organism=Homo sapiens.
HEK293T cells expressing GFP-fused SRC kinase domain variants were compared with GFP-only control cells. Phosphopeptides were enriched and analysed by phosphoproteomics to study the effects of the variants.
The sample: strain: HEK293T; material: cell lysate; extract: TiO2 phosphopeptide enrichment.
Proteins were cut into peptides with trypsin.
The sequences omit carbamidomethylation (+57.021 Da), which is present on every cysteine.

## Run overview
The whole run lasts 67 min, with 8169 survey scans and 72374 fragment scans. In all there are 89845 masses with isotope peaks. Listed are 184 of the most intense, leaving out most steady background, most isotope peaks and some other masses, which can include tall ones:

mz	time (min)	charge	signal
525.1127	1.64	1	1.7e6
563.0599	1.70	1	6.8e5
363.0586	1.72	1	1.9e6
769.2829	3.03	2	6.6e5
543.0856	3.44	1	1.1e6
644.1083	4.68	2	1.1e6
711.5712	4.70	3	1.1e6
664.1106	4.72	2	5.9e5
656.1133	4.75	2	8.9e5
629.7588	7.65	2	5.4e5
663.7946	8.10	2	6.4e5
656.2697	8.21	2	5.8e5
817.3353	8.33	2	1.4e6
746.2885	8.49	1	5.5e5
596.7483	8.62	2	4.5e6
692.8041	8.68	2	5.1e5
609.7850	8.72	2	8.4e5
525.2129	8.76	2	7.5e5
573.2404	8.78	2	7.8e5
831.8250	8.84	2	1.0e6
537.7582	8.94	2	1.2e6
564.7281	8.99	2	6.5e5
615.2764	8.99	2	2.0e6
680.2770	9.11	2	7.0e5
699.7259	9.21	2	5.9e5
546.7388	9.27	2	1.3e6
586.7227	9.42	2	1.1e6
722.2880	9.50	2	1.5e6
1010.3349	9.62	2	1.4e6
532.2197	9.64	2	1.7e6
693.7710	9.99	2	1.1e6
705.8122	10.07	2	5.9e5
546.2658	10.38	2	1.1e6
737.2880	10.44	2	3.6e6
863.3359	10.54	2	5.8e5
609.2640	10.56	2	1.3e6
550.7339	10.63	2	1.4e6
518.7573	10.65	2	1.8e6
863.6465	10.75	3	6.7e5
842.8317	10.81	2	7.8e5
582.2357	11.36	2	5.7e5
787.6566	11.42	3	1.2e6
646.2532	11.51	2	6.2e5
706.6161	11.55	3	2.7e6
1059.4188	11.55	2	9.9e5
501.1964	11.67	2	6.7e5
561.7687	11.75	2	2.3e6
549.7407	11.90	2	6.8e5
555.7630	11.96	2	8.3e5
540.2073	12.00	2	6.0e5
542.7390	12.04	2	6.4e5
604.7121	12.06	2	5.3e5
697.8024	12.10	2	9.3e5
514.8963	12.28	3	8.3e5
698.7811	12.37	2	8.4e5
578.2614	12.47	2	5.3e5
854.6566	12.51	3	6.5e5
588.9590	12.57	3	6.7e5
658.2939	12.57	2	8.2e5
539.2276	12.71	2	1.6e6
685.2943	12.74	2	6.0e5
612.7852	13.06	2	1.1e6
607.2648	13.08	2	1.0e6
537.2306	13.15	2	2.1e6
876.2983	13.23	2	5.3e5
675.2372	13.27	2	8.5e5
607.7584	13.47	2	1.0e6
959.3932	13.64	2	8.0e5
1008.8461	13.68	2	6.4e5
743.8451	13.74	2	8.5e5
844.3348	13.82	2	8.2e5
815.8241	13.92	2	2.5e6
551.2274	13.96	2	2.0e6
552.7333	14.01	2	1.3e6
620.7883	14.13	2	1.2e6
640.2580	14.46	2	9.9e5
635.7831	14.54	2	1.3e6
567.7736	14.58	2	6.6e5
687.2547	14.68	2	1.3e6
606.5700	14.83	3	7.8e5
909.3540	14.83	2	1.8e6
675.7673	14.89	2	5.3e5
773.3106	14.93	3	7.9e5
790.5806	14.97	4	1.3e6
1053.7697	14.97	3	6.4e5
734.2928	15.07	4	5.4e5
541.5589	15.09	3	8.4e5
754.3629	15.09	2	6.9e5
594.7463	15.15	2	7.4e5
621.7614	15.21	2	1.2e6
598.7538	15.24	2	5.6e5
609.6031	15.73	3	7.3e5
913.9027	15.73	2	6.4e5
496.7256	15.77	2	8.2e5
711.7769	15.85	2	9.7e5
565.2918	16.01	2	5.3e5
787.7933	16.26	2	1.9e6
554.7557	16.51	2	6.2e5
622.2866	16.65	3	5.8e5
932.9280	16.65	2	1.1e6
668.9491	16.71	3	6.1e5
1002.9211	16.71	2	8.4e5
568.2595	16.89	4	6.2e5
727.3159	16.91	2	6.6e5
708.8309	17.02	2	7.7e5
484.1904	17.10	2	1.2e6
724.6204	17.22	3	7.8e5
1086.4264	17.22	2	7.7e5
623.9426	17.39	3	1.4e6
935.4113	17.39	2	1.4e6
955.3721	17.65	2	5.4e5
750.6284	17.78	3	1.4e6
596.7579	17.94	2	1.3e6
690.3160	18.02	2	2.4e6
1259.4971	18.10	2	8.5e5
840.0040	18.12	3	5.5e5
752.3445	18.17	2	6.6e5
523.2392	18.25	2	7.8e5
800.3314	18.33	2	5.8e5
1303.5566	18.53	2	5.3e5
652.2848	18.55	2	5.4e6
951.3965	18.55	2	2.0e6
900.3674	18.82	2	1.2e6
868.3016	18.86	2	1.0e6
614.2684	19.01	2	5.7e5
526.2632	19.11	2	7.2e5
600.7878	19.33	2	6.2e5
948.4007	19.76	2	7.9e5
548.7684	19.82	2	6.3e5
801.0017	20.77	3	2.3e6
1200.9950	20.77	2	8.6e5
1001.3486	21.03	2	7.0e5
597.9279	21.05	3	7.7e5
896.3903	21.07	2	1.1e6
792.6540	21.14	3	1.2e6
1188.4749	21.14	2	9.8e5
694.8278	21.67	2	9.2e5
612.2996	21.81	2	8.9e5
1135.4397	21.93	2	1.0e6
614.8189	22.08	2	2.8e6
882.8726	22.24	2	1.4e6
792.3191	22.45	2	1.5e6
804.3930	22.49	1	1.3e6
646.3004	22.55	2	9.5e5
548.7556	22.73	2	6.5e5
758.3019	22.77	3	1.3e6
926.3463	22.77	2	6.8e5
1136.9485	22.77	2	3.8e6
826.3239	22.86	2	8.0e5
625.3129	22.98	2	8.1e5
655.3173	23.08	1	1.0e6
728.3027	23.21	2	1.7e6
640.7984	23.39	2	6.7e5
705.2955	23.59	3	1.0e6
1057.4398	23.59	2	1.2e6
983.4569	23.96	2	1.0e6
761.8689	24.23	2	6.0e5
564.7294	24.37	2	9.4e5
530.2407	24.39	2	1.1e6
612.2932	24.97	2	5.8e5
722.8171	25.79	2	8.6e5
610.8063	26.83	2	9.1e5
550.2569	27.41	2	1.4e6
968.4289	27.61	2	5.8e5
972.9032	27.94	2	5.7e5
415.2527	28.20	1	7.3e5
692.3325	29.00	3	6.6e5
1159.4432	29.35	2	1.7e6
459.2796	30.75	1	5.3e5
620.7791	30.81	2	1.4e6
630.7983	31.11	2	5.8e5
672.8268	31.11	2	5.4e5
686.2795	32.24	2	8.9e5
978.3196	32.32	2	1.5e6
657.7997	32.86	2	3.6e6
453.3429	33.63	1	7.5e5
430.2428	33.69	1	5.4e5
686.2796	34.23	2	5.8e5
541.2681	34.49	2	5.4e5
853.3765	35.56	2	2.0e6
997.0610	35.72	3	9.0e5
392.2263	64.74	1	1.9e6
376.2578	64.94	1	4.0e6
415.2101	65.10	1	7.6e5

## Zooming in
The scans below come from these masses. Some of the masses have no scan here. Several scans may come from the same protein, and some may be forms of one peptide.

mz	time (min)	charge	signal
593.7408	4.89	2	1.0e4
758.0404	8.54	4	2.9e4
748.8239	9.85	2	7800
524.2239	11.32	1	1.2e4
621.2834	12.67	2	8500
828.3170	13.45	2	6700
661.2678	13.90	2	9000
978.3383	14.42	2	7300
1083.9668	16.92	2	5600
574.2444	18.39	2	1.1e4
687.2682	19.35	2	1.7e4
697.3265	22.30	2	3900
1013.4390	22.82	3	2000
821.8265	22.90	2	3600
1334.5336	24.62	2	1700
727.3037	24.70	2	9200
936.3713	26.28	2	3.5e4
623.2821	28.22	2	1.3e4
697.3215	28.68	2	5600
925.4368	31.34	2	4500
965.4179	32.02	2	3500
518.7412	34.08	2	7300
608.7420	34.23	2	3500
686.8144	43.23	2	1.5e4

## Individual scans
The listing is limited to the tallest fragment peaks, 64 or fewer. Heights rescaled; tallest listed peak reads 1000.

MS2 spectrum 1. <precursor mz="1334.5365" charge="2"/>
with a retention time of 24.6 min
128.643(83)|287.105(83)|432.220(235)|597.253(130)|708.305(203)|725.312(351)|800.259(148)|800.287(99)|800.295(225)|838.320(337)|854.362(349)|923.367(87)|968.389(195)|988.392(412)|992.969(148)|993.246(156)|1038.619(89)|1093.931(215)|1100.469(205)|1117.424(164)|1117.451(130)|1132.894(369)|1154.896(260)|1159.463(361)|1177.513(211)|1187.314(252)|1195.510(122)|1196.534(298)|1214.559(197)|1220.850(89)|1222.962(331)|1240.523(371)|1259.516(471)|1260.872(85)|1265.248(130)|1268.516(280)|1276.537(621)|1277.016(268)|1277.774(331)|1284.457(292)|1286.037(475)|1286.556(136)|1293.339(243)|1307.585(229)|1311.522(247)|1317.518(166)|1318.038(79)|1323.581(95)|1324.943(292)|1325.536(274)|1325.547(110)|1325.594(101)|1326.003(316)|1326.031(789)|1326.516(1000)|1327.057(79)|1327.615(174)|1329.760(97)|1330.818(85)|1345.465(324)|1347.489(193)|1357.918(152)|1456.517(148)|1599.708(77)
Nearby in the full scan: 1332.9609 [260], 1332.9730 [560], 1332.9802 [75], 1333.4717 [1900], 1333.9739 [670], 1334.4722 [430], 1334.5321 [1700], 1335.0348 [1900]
Call: [Gln->pyro-Glu]-QLQEDQENNLQDNQTSNSS[Phospho]PCR
Match probability: 0.75
Other contenders: [Gln->pyro-Glu]-QLQEDQENNLQDNQTSNS[Phospho]SPCR, 0.10
From: PHD finger protein 3 (PHF3, Q92576)
Assigned peaks (best match): 800.287: y6; 1345.465: y11; 1093.931: y18 2+; 597.253: b5; 725.312: b6; 854.362: b7; 968.389: b8; 1195.510: b10; 1323.581: b11; 1456.517: y12-NH3; 1177.513: b10-H2O; 1325.536: prec-H2O 2+; 1326.031: prec-NH3 2+

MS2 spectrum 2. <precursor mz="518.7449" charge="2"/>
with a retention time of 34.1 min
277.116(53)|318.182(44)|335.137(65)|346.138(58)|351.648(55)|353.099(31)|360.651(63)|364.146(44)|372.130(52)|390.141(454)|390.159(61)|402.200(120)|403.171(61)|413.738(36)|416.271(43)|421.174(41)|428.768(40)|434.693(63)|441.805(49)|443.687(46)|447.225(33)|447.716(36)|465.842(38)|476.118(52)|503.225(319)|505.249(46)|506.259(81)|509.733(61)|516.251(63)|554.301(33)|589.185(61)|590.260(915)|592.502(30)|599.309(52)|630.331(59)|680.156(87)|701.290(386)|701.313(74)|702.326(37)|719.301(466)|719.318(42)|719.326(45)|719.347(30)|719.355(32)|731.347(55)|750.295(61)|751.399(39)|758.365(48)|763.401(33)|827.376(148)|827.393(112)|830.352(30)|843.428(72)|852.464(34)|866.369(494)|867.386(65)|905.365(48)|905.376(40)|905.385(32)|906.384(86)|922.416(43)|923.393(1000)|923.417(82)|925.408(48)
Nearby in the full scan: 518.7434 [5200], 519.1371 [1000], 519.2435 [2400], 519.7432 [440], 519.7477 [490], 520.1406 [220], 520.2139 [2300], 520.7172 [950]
Call: LGFESIY[Phospho]K
Match probability: 0.90
From: DNA primase large subunit (PRIM2, P49643)
Assigned peaks: 390.141: y2; 503.225: y3; 590.260: y4; 719.301: y5; 866.369: y6; 923.393: y7; 318.182: b3; 447.225: b4; 372.130: y2-H2O; 701.290: y5-H2O; 905.376: y7-H2O; 516.251: b5-H2O; 509.733: prec-H2O 2+; 421.174: internal GFES

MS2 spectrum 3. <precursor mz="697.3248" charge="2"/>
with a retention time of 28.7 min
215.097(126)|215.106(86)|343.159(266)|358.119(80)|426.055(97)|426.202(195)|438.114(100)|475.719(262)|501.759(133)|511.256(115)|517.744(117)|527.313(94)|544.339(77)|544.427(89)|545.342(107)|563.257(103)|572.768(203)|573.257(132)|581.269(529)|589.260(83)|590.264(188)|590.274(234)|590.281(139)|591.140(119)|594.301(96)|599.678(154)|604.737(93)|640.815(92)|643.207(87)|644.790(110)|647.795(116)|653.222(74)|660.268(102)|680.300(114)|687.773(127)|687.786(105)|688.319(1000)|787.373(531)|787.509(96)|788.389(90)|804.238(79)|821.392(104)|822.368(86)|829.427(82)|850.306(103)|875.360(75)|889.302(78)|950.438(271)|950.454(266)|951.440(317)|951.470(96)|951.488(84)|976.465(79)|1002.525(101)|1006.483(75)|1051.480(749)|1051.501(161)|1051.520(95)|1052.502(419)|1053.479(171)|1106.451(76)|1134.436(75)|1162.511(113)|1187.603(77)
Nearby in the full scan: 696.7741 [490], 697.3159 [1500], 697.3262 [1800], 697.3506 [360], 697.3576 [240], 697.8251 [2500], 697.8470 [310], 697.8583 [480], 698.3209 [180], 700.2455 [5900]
Call: DVQTYY[Phospho]GQVLK
Match probability: 0.99
From: Arsenite methyltransferase (AS3MT, Q9HBK9)
Assigned peaks: 544.339: y5; 787.373: y6; 950.438: y7; 475.719: y7 2+; 1051.480: y8; 590.274: y9 2+; 215.106: b2; 343.159: b3; 850.306: b6; 1134.436: b9; 527.313: y5-NH3; 1162.511: y9-NH3; 581.269: y9-H2O 2+; 426.202: b4-H2O; 589.260: b5-H2O; 889.302: b7-H2O; 1106.451: a9; 688.319: prec-H2O 2+; 951.440: y7 isotope

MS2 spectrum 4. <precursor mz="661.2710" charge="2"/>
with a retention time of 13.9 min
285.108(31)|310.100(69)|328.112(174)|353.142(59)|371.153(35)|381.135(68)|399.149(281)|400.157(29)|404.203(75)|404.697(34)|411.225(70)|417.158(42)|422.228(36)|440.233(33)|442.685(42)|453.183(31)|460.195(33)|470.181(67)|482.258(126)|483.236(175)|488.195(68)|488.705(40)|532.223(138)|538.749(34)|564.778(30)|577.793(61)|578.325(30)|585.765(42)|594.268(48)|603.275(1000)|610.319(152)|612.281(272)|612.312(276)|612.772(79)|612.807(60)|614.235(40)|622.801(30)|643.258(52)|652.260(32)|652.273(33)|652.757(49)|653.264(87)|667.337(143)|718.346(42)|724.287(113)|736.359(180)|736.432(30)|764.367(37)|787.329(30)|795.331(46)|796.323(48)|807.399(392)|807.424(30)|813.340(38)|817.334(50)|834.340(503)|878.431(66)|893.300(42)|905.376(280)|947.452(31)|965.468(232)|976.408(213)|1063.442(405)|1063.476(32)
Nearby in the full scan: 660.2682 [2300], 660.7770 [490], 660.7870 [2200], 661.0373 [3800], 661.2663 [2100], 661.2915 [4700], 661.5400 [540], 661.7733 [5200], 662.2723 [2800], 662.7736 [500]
Call: EESAAS[Phospho]GGAAYTK
Match probability: 0.99
From: Thyroid hormone receptor-associated protein 3 (THRAP3, Q9Y2W1)
Assigned peaks: 411.225: y3; 482.258: y4; 610.319: y6; 667.337: y7; 834.340: y8; 905.376: y9; 453.183: y9 2+; 976.408: y10; 488.705: y10 2+; 1063.442: y11; 532.223: y11 2+; 417.158: b4; 488.195: b5; 736.359: y8-H3PO4; 807.399: y9-H3PO4; 404.203: y9-H3PO4 2+; 878.431: y10-H3PO4; 965.468: y11-H3PO4; 483.236: y11-H3PO4 2+; 328.112: b3-H2O; 399.149: b4-H2O; 470.181: b5-H2O; 614.235: b7-H3PO4; 813.340: b10-H3PO4; 893.300: b10-H2O; 612.281: prec-H3PO4 2+; 652.260: prec-H2O 2+; 652.757: prec-NH3 2+

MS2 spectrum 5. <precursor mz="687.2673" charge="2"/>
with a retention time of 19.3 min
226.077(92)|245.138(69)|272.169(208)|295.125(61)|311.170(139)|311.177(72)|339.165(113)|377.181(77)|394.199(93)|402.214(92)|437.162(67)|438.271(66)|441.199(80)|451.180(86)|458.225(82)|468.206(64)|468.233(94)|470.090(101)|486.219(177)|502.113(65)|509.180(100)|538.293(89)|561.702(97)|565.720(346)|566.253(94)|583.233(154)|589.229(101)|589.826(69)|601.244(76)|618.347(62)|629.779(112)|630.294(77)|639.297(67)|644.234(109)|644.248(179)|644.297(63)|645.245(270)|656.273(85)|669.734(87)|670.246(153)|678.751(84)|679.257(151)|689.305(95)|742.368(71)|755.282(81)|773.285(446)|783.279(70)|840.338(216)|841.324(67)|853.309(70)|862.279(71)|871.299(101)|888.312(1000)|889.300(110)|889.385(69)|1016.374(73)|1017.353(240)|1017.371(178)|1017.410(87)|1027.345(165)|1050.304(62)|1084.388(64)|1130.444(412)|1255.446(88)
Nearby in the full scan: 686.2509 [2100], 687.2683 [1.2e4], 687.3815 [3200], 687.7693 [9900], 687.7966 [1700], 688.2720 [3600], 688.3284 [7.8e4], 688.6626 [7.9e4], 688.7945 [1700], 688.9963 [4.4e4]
Call: ENLEDEY[Phospho]EPR
Match probability: 0.99
From: DNA primase large subunit (PRIM2, P49643)
Assigned peaks: 272.169: y2; 644.248: y4; 773.285: y5; 888.312: y6; 1017.353: y7; 509.180: y7 2+; 1130.444: y8; 565.720: y8 2+; 486.219: b4; 601.244: b5; 755.282: y5-H2O; 339.165: b3-H2O; 468.206: b4-H2O; 583.233: b5-H2O; 458.225: a4; 678.751: prec-NH3 2+

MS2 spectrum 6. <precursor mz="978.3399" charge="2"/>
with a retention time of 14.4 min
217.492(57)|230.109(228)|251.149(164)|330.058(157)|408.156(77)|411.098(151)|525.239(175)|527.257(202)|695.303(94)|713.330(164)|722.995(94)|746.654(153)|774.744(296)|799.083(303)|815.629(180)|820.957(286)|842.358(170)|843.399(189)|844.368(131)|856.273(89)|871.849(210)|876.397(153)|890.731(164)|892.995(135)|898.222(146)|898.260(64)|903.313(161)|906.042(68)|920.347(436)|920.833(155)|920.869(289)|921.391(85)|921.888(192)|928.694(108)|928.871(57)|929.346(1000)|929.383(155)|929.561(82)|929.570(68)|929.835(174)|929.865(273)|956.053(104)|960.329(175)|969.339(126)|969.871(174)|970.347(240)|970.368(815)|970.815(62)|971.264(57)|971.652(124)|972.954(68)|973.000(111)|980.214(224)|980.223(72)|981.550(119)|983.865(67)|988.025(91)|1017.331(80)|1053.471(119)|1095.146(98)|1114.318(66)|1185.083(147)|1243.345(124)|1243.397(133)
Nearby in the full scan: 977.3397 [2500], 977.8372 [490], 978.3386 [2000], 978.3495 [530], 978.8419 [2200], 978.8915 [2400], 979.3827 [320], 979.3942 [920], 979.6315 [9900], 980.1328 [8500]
Call: GGHSSVSTESESSS[Phospho]FHS[Phospho]S
Match probability: 0.15
Other contenders: GGHSSVSTESES[Phospho]SSFHS[Phospho]S, 0.15; GGHSSVSTESESSSFHS[Phospho]S[Phospho], 0.10; GGHSSVSTESESS[Phospho]SFHS[Phospho]S, 0.10
From: C-X-C chemokine receptor type 4 (CXCR4, P61073), if the peptide is right
Assigned peaks (best match): 898.222: y7; 1114.318: y9; 1243.345: y10; 525.239: b6; 713.330: b8; 842.358: b9; 929.383: b10; 408.156: b5-H2O; 695.303: b8-H2O; 929.346: prec-H3PO4 2+; 969.339: prec-H2O 2+

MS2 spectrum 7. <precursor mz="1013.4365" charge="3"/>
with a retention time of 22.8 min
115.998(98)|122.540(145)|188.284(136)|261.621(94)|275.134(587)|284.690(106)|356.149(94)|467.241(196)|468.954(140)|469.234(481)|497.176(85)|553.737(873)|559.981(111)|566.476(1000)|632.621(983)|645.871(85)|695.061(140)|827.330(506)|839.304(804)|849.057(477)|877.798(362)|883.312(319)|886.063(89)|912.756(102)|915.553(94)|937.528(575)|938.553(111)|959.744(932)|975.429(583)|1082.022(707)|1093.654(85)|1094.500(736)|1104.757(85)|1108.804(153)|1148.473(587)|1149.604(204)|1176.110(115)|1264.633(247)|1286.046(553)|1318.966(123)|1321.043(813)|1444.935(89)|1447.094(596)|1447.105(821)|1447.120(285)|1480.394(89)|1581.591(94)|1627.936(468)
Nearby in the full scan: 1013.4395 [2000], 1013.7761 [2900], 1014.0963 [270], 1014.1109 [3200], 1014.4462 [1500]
Call: APQTAPSAQQQRPY[Phospho]GYEQGQYGNYQQ
Match probability: 0.20
Other contenders: APQTAPSAQQQRPYGY[Phospho]EQGQYGNYQQ, 0.15; APQTAPSAQQQRPYGYEQGQY[Phospho]GNYQQ, 0.10; APQTAPSAQQQRPYGYEQGQYGNY[Phospho]QQ, 0.10
From: Calcium-responsive transactivator (SS18L1, O75177), if the peptide is right
Assigned peaks (best match): 275.134: y2; 1321.043: y22 2+; 469.234: b5; 1264.633: b12

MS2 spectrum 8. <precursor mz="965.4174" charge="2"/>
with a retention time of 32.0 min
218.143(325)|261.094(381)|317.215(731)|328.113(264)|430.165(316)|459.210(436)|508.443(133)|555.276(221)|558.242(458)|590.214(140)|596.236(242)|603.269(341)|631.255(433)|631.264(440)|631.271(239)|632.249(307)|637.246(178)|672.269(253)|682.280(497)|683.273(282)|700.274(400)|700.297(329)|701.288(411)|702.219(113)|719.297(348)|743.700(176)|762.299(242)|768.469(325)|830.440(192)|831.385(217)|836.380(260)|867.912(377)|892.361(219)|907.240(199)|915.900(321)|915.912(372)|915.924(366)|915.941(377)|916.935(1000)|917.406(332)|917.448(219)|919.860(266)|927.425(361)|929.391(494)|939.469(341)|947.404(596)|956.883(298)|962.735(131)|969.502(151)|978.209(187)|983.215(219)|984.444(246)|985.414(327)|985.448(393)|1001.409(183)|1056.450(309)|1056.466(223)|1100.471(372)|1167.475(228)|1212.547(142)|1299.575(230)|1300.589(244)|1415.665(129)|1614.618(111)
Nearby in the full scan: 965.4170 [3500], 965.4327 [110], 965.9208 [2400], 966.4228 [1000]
Call: EEDGSLSLDGADS[Phospho]TGVVAK
Match probability: 0.55
Other contenders: EEDGSLSLDGADST[Phospho]GVVAK, 0.35
From: Transcription intermediary factor 1-beta (TRIM28, Q13263)
Assigned peaks (best match): 317.215: y3; 927.425: y9; 984.444: y10; 1212.547: y12; 1299.575: y13; 836.380: y17 2+; 631.255: b6; 831.385: b8; 700.274: b7-H2O; 985.414: b10-H2O; 1056.450: b11-H2O; 1300.589: y13 isotope

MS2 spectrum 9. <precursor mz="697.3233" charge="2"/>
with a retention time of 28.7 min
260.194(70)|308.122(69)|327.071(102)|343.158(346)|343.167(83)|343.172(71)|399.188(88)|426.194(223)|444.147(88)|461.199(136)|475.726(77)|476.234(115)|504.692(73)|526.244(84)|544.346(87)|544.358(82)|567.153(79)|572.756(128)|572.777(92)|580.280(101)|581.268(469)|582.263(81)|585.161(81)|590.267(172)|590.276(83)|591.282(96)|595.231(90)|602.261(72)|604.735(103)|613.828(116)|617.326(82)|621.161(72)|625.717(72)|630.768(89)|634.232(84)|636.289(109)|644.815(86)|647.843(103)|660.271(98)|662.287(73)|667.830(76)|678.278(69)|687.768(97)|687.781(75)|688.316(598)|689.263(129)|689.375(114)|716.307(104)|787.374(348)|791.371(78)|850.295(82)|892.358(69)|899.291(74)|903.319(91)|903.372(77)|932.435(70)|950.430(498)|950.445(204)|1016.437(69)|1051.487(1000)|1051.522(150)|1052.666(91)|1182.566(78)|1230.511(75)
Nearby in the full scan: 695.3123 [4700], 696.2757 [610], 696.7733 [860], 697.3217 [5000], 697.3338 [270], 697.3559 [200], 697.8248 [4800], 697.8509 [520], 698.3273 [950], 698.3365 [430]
The same precursor as scan 3 and at about the same time. Recurring here: scan 3's b3, b6, y5, y6, y7, y7 2+, y8 and y9 2+.
Call: DVQTYY[Phospho]GQVLK
Match probability: 0.99
From: Arsenite methyltransferase (AS3MT, Q9HBK9)
Assigned peaks: 260.194: y2; 544.346: y5; 787.374: y6; 950.445: y7; 475.726: y7 2+; 1051.487: y8; 526.244: y8 2+; 590.276: y9 2+; 343.158: b3; 850.295: b6; 581.268: y9-H2O 2+; 426.194: b4-H2O; 1230.511: b10-NH3; 688.316: prec-H2O 2+

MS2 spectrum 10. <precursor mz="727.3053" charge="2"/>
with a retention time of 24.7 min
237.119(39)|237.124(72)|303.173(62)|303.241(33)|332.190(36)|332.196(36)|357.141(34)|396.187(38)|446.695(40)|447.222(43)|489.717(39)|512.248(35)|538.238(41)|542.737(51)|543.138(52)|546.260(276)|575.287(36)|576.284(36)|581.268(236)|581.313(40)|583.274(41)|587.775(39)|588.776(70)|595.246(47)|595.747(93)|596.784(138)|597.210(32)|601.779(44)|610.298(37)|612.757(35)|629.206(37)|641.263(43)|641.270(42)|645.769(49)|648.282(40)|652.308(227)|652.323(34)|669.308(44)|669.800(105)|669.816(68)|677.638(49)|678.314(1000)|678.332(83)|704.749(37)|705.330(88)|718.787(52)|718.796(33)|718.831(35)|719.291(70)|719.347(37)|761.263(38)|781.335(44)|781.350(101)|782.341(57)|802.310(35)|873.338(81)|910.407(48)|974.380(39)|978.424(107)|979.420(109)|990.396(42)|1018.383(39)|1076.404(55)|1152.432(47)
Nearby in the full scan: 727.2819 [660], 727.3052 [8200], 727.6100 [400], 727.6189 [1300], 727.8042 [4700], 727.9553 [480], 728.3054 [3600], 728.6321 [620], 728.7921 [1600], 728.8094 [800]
Call: YTIS[Phospho]QEAYDQR
Match probability: 0.99
From: Tubulin-folding cofactor B (TBCB, Q99426)
Assigned peaks: 303.173: y2; 581.268: y4; 652.308: y5; 781.350: y6; 1076.404: y8; 595.246: y9 2+; 645.769: y10 2+; 802.310: b6; 873.338: b7; 446.695: y7-NH3 2+; 978.424: y8-H3PO4; 489.717: y8-H3PO4 2+; 546.260: y9-H3PO4 2+; 596.784: y10-H3PO4 2+; 447.222: b4-H3PO4; 575.287: b5-H3PO4; 1018.383: b8-H2O; 237.124: a2; 678.314: prec-H3PO4 2+; 718.787: prec-NH3 2+; 719.291: prec-NH3 2+ isotope; 979.420: y8-H3PO4 isotope

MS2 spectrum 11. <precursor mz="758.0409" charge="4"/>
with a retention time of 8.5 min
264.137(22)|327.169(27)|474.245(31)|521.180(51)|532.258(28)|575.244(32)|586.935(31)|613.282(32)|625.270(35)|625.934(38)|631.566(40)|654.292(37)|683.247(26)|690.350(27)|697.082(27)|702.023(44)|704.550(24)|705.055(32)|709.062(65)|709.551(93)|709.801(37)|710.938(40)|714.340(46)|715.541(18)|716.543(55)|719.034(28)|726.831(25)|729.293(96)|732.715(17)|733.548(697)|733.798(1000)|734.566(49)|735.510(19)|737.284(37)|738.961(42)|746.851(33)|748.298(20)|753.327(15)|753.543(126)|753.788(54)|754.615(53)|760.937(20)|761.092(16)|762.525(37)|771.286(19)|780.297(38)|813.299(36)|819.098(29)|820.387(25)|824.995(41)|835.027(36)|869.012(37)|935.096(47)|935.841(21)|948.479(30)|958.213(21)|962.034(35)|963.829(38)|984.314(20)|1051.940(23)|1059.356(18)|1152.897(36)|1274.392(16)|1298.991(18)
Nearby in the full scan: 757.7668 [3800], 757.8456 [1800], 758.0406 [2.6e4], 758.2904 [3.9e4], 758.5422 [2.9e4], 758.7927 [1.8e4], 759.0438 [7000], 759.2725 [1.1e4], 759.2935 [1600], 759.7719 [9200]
Call: RPS[Phospho]PPEPWDEEDGASCSTFFGS[Phospho]EER
Match probability: 0.15
Other contenders: RPSPPEPWDEEDGASCS[Phospho]TFFGS[Phospho]EER, 0.15; RPSPPEPWDEEDGAS[Phospho]CSTFFGS[Phospho]EER, 0.15; RPSPPEPWDEEDGASCST[Phospho]FFGS[Phospho]EER, 0.05
From: PHD and RING finger domain-containing protein 1 (PHRF1, Q9P1Y6), if the peptide is right
Assigned peaks (best match): 1298.991: b22 2+; 935.841: y16-NH3 2+; 733.548: prec-H3PO4 4+; 753.543: prec-H2O 4+; 753.788: prec-NH3 4+; 733.798: prec-H3PO4 4+ isotope

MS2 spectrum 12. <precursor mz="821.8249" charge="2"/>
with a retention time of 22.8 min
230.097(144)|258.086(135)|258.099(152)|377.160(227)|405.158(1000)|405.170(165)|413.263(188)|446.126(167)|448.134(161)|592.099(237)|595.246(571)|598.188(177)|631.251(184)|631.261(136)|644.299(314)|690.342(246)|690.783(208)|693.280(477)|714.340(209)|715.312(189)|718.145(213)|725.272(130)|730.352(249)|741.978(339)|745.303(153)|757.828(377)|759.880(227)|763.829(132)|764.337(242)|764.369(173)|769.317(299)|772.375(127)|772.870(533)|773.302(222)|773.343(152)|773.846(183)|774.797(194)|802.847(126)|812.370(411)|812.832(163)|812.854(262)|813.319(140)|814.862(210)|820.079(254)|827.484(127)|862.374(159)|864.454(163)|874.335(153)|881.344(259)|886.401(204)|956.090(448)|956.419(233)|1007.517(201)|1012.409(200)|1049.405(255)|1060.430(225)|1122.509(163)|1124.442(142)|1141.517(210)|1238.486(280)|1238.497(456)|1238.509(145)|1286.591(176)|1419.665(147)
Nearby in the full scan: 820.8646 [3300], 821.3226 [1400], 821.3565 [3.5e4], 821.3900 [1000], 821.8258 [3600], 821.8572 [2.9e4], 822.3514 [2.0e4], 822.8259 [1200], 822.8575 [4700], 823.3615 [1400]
Call: PCFPENESSPSS[Phospho]PK
Match probability: 0.80
Other contenders: PCFPENESSPS[Phospho]SPK, 0.10
From: Rho GTPase-activating protein 12 (ARHGAP12, Q8IWW6)
Assigned peaks (best match): 595.246: y5; 769.317: y7; 1012.409: y9; 1238.497: y11; 693.280: y12 2+; 773.302: y13 2+; 258.086: b2; 405.158: b3; 631.251: b5; 745.303: b6; 874.335: b7; 881.344: y8-NH3; 644.299: y12-H3PO4 2+; 230.097: a2; 377.160: a3; 812.832: prec-H2O 2+; 813.319: prec-NH3 2+

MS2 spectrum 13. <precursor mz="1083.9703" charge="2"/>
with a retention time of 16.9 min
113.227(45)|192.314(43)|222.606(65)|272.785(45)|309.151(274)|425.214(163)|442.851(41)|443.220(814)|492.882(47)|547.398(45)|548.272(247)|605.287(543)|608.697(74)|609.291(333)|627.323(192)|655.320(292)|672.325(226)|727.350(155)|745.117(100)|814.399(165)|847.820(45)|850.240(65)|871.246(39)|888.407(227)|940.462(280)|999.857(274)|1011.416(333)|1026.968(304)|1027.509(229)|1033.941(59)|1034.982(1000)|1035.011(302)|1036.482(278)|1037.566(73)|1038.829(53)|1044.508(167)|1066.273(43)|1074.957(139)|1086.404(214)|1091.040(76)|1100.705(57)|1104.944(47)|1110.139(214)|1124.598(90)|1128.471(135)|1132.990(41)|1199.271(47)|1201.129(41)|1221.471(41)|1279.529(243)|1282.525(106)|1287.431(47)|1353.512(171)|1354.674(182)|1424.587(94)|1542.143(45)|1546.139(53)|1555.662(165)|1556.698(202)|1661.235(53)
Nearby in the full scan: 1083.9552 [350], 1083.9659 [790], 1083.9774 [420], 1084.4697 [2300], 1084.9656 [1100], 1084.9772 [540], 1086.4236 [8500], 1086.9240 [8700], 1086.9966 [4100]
Call: AAASAAAASAASGS[Phospho]PGPGEGSAGGEK
Match probability: 0.70
Other contenders: AAASAAAASAAS[Phospho]GSPGPGEGSAGGEK, 0.05
From: Transcription intermediary factor 1-beta (TRIM28, Q13263), if the peptide is right
Assigned peaks (best match): 548.272: y6; 605.287: y7; 888.407: y10; 1353.512: y15; 1424.587: y16; 443.220: b6; 672.325: b9; 814.399: b11; 1279.529: b16; 425.214: b6-H2O; 940.462: b13-H2O; 1034.982: prec-H3PO4 2+; 1074.957: prec-H2O 2+

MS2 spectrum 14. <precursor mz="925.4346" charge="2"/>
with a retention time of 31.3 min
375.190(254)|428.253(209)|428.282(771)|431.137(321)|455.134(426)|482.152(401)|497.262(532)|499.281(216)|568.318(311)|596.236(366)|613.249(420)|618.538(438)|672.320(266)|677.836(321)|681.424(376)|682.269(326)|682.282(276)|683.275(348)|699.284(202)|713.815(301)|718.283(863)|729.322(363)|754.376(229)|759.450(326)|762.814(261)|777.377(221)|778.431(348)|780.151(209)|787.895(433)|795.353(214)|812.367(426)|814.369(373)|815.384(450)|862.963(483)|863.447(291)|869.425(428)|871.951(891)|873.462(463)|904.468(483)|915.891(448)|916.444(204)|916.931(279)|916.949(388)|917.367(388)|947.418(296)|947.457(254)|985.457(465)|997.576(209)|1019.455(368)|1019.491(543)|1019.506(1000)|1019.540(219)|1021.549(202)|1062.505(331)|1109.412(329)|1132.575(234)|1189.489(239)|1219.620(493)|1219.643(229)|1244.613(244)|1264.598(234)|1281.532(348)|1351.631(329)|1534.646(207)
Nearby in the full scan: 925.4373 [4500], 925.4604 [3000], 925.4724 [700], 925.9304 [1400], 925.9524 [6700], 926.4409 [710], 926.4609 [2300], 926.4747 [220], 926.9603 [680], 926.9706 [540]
Call: EEDGSLSLDGADSTGVVAK
Match probability: 0.90
From: Transcription intermediary factor 1-beta (TRIM28, Q13263)
Assigned peaks: 904.468: y10; 1019.506: y11; 1132.575: y12; 1219.620: y13; 431.137: b4; 718.283: b7; 1189.489: b12; 787.895: y17-NH3 2+; 613.249: b6-H2O; 916.444: prec-H2O 2+; 916.931: prec-NH3 2+; 916.949: prec-H2O 2+ isotope

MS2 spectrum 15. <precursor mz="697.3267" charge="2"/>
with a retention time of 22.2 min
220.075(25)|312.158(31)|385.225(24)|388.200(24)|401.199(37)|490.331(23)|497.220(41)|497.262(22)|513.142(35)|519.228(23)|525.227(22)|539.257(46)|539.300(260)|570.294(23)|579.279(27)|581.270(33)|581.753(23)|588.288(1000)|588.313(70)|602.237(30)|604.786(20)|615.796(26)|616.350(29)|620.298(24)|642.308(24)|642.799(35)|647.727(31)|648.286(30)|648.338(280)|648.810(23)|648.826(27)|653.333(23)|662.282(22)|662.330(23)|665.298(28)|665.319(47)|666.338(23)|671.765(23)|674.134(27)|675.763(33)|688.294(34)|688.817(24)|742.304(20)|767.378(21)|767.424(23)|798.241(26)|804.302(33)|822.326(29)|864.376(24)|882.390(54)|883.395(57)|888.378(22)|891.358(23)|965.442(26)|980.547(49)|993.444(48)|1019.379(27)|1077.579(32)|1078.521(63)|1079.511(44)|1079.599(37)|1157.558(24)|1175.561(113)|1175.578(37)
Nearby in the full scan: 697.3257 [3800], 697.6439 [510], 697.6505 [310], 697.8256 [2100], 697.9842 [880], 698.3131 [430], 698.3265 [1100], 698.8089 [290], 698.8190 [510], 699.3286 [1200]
Call: M[Oxidation]APPVDDLS[Phospho]PKK
Match probability: 0.99
From: PHD finger protein 3 (PHF3, Q92576)
Assigned peaks: 539.257: y4; 767.378: y6; 882.390: y7; 1078.521: y9; 1175.578: y10; 588.288: y10 2+; 742.304: b7; 864.376: y7-H2O; 980.547: y9-H3PO4; 1077.579: y10-H3PO4; 1157.558: y10-H2O; 539.300: y10-H3PO4 2+; 579.279: y10-H2O 2+; 648.338: prec-H3PO4 2+; 688.817: prec-NH3 2+; 883.395: y7 isotope

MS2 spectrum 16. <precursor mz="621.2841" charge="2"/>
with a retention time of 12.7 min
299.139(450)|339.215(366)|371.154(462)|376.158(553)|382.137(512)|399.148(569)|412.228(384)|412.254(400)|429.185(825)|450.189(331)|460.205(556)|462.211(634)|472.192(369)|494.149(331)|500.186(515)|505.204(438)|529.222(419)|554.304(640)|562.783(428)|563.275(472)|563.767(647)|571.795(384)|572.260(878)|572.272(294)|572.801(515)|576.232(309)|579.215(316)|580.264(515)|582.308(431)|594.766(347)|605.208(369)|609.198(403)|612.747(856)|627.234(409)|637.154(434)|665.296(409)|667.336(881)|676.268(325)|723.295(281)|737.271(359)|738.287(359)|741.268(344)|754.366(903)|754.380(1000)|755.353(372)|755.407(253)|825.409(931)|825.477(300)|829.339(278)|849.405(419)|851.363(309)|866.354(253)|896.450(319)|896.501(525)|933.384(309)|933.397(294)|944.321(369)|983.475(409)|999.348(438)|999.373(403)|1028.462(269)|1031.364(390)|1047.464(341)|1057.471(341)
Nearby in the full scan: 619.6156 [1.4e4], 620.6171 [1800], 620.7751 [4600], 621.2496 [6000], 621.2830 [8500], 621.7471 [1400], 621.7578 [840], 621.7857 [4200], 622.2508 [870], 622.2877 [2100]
Relative to scan 4, the neutral mass is about 79.97 Da lighter. Recurring here: scan 4's y7. Shifted by that mass: that scan's y8 to 754.380, y9 to 825.409, y10 to 896.450, y11 to 983.475.
Call: EESAASGGAAYTK
Match probability: 0.90
From: Thyroid hormone receptor-associated protein 3 (THRAP3, Q9Y2W1)
Assigned peaks: 667.336: y7; 754.380: y8; 825.409: y9; 896.450: y10; 983.475: y11; 399.148: b4-H2O

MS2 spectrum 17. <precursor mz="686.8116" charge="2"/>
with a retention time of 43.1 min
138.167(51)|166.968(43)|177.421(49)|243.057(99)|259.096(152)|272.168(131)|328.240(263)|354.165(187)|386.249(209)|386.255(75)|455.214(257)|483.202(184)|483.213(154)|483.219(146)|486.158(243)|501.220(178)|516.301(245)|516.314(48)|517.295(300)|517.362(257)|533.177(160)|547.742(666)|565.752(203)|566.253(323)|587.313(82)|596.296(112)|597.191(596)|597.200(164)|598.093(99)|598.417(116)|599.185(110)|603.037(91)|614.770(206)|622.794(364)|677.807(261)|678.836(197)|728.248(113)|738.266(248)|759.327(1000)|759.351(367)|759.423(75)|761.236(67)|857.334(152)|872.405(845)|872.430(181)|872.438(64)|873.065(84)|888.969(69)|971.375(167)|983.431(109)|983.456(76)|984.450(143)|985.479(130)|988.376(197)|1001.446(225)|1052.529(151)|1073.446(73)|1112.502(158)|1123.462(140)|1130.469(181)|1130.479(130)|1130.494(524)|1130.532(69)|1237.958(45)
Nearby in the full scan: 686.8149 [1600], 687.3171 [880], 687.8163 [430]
Call: ELEEIY[Phospho]MLPR
Match probability: 0.99
From: Chromodomain-helicase-DNA-binding protein 1 (CHD1, O14646) (or a close relative)
Assigned peaks: 272.168: y2; 516.301: y4; 759.327: y5; 872.405: y6; 1001.446: y7; 1130.494: y8; 565.752: y8 2+; 501.220: b4; 857.334: b6; 988.376: b7; 983.431: y7-H2O; 354.165: b3-H2O; 483.213: b4-H2O; 596.296: b5-H2O; 677.807: prec-H2O 2+

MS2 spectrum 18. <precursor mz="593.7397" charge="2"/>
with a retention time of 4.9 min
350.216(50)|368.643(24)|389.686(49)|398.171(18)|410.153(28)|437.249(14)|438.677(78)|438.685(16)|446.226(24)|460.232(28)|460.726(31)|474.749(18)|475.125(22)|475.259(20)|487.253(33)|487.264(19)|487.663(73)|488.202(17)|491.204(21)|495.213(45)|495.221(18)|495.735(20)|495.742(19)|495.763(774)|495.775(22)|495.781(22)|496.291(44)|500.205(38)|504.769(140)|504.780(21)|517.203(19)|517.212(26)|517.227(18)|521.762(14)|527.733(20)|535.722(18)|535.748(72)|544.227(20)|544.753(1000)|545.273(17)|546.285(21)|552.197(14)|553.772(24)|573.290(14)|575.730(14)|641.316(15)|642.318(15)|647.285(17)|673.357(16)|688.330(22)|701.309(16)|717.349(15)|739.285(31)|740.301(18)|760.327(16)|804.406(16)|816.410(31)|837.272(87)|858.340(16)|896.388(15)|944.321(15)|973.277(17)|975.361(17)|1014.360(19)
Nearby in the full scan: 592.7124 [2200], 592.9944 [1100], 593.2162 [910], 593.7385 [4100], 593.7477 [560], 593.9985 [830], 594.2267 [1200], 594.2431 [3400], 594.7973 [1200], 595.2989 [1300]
Call: VLHS[Phospho]GS[Phospho]RDR
Match probability: 0.99
From: Zinc finger CCCH domain-containing protein 13 (ZC3H13, Q5T200)
Assigned peaks: 837.272: y6; 487.663: y7 2+; 350.216: b3; 517.212: b4; 739.285: y6-H3PO4; 438.677: y7-H3PO4 2+; 495.221: y8-H3PO4 2+; 544.753: prec-H3PO4 2+

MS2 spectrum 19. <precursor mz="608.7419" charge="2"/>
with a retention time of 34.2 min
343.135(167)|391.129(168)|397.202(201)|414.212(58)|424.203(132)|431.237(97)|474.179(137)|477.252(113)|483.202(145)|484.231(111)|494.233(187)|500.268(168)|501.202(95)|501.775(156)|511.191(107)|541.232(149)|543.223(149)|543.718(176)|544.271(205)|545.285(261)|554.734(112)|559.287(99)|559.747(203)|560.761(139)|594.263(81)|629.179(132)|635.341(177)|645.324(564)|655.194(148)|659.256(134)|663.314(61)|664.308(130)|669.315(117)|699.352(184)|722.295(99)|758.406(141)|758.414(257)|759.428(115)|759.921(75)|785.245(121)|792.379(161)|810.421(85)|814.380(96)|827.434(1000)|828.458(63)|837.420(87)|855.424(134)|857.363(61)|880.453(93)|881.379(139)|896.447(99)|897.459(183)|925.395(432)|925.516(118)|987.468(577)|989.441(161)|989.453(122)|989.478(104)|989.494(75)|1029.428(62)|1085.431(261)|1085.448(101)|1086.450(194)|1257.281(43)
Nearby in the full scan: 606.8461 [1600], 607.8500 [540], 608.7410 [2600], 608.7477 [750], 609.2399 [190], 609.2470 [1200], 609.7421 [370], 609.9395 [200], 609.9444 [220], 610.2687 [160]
Call: MCS[Phospho]LTFYSK
Match probability: 0.99
From: Zinc finger protein 384 (ZNF384, Q8TF68)
Assigned peaks: 397.202: y3; 544.271: y4; 645.324: y5; 758.406: y6; 925.395: y7; 1085.431: y8; 543.223: y8 2+; 827.434: y7-H3PO4; 414.212: y7-H3PO4 2+; 987.468: y8-H3PO4; 494.233: y8-H3PO4 2+; 474.179: b4-H3PO4; 655.194: b5-H2O; 722.295: b6-H3PO4; 559.747: prec-H3PO4 2+

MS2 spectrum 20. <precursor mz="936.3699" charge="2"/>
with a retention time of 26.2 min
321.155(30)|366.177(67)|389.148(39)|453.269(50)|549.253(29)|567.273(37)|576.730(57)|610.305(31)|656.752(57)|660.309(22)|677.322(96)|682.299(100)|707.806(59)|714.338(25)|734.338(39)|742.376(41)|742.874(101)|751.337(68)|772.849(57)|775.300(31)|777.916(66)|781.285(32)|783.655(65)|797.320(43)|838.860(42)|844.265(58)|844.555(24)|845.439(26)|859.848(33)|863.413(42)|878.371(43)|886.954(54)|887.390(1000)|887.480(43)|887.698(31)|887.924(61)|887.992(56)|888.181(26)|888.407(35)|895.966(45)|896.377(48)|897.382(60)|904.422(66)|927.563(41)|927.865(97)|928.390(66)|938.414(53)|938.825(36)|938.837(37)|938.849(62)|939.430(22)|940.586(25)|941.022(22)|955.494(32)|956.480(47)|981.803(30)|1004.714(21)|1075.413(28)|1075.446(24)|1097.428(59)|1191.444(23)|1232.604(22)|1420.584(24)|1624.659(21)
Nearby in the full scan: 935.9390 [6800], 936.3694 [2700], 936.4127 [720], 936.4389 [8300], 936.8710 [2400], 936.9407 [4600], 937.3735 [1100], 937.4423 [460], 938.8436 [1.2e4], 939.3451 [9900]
Call: PGPNIES[Phospho]GNEDDDASFK
Match probability: 0.90
From: Eukaryotic translation initiation factor 5B (EIF5B, O60841)
Assigned peaks: 567.273: y5; 682.299: y6; 797.320: y7; 1097.428: y10; 366.177: b4; 775.300: b7; 1075.413: b10; 549.253: y5-H2O; 838.860: y16-H3PO4 2+; 677.322: b7-H3PO4; 734.338: b8-H3PO4; 887.390: prec-H3PO4 2+; 927.865: prec-NH3 2+

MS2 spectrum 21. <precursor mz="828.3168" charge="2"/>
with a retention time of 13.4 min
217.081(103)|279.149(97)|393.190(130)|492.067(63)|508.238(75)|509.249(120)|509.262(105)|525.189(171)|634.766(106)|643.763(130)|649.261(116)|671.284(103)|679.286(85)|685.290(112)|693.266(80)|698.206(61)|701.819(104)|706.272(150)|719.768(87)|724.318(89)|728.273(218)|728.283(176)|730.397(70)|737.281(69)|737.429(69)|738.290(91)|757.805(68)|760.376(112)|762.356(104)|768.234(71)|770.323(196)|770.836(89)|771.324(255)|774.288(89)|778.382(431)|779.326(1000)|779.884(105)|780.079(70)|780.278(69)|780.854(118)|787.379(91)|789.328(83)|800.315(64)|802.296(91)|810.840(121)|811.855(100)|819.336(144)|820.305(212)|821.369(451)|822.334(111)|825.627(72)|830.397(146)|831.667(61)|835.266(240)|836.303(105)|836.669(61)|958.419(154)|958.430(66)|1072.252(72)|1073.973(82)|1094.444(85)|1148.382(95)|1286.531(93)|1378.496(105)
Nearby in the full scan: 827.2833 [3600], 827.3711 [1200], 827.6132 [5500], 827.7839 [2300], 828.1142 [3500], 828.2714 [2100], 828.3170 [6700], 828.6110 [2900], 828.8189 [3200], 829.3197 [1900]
Call: AEASS[Phospho]GDHPTDTEMK
Match probability: 0.55
Other contenders: AEAS[Phospho]SGDHPTDTEMK, 0.40
From: Peptidyl-prolyl cis-trans isomerase FKBP4 (FKBP4, Q02790)
Assigned peaks (best match): 508.238: y4; 724.318: y6; 821.369: y7; 958.430: y8; 728.273: y13 2+; 698.206: b7; 835.266: b8; 1148.382: b11; 1378.496: b13; 1286.531: y12-H3PO4; 643.763: y12-H3PO4 2+; 679.286: y13-H3PO4 2+; 719.768: y13-NH3 2+; 737.281: b8-H3PO4; 706.272: b14-H3PO4 2+; 779.326: prec-H3PO4 2+

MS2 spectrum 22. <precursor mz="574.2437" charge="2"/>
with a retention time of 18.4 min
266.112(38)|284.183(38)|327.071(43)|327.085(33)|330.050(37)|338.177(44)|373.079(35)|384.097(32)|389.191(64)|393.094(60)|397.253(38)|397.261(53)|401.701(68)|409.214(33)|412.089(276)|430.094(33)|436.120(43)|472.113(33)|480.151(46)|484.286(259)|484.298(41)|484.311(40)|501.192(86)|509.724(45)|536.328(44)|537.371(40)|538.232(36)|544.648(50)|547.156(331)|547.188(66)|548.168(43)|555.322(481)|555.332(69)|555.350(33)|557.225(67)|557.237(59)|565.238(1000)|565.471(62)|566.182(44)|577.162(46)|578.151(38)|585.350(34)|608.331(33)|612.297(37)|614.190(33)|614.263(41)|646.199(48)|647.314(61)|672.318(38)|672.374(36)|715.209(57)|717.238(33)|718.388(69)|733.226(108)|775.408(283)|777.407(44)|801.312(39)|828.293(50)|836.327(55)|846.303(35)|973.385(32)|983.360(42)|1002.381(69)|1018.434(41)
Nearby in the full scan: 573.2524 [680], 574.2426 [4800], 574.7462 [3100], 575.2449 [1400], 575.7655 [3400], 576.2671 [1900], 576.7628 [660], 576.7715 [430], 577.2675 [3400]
Call: EY[Phospho]GYASLHK
Match probability: 0.99
From: Chromodomain-helicase-DNA-binding protein 1 (CHD1, O14646)
Assigned peaks: 397.253: y3; 484.286: y4; 555.322: y5; 718.388: y6; 775.408: y7; 1018.434: y8; 509.724: y8 2+; 373.079: b2; 430.094: b3; 501.192: b8 2+; 412.089: b3-H2O; 646.199: b5-H2O; 733.226: b6-H2O; 846.303: b7-H2O; 983.360: b8-H2O; 565.238: prec-H2O 2+

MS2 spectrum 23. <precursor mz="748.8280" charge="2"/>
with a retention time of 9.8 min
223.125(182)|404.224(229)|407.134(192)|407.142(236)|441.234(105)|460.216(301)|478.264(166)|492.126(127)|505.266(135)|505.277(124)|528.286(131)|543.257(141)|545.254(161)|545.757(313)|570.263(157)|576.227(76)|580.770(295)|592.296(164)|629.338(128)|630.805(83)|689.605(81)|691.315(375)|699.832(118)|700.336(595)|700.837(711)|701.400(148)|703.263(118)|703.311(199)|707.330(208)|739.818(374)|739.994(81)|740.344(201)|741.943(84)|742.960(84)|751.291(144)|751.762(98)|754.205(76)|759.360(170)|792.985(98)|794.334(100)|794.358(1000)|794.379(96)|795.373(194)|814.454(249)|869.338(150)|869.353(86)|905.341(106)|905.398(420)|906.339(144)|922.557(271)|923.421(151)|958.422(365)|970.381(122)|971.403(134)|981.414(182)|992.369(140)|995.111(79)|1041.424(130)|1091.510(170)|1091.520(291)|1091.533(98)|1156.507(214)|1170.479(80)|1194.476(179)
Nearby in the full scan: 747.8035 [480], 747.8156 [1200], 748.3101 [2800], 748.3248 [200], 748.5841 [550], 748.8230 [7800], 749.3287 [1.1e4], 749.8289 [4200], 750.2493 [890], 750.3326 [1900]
Call: [Gln->pyro-Glu]-QKS[Phospho]PAQSDSTTQR
Match probability: 0.90
From: AF4/FMR2 family member 4 (AFF4, Q9UHB7)
Assigned peaks: 404.224: y3; 505.277: y4; 592.296: y5; 707.330: y6; 794.358: y7; 545.757: y10 2+; 407.134: b3; 905.341: b8; 992.369: b9; 1194.476: b11; 905.398: y8-NH3; 699.832: prec-H3PO4 2+; 739.818: prec-H2O 2+

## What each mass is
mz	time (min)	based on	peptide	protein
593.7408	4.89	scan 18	VLHS[Phospho]GS[Phospho]RDR	ZC3H13
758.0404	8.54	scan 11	RPS[Phospho]PPEPWDEEDGASCSTFFGS[Phospho]EER (only a guess)	PHRF1, if the peptide is right
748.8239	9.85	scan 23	[Gln->pyro-Glu]-QKS[Phospho]PAQSDSTTQR	AFF4
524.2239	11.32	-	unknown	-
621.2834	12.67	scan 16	EESAASGGAAYTK	THRAP3
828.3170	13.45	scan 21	AEASS[Phospho]GDHPTDTEMK (site uncertain)	FKBP4
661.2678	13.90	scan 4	EESAAS[Phospho]GGAAYTK	THRAP3
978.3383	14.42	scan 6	GGHSSVSTESESSS[Phospho]FHS[Phospho]S (only a guess)	CXCR4, if the peptide is right
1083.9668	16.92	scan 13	AAASAAAASAASGS[Phospho]PGPGEGSAGGEK (uncertain)	TRIM28, if the peptide is right
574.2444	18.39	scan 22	EY[Phospho]GYASLHK	CHD1
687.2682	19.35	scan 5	ENLEDEY[Phospho]EPR	PRIM2
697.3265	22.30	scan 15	M[Oxidation]APPVDDLS[Phospho]PKK	PHF3
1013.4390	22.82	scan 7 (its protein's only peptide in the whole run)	APQTAPSAQQQRPY[Phospho]GYEQGQYGNYQQ (only a guess)	SS18L1, if the peptide is right (rests on one peptide)
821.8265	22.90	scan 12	PCFPENESSPSS[Phospho]PK (site uncertain)	ARHGAP12
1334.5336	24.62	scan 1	[Gln->pyro-Glu]-QLQEDQENNLQDNQTSNSS[Phospho]PCR (site uncertain)	PHF3
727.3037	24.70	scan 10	YTIS[Phospho]QEAYDQR	TBCB
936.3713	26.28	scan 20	PGPNIES[Phospho]GNEDDDASFK	EIF5B
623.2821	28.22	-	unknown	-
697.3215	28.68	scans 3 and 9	DVQTYY[Phospho]GQVLK	AS3MT
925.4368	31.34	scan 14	EEDGSLSLDGADSTGVVAK	TRIM28
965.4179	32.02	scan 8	EEDGSLSLDGADS[Phospho]TGVVAK (site uncertain)	TRIM28
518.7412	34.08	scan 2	LGFESIY[Phospho]K	PRIM2
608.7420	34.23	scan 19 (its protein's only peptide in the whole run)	MCS[Phospho]LTFYSK	ZNF384 (rests on one peptide)
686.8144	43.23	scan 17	ELEEIY[Phospho]MLPR	CHD1 (or a close relative)

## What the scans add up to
- Scans 1 and 15: 2 peptides of PHD finger protein 3 (PHF3, Q92576). These scans cover residues 1125-1136 and 1596-1617 of its 2039 residues.
- Scans 2 and 5: 2 peptides of DNA primase large subunit (PRIM2, P49643). These scans cover residues 87-96 and 178-185 of its 509 residues.
- Scans 17 and 22: 2 peptides of Chromodomain-helicase-DNA-binding protein 1 (CHD1, O14646). These scans cover residues 680-688 and 1063-1072 of its 1710 residues. 1 of the peptides could also come from a close relative.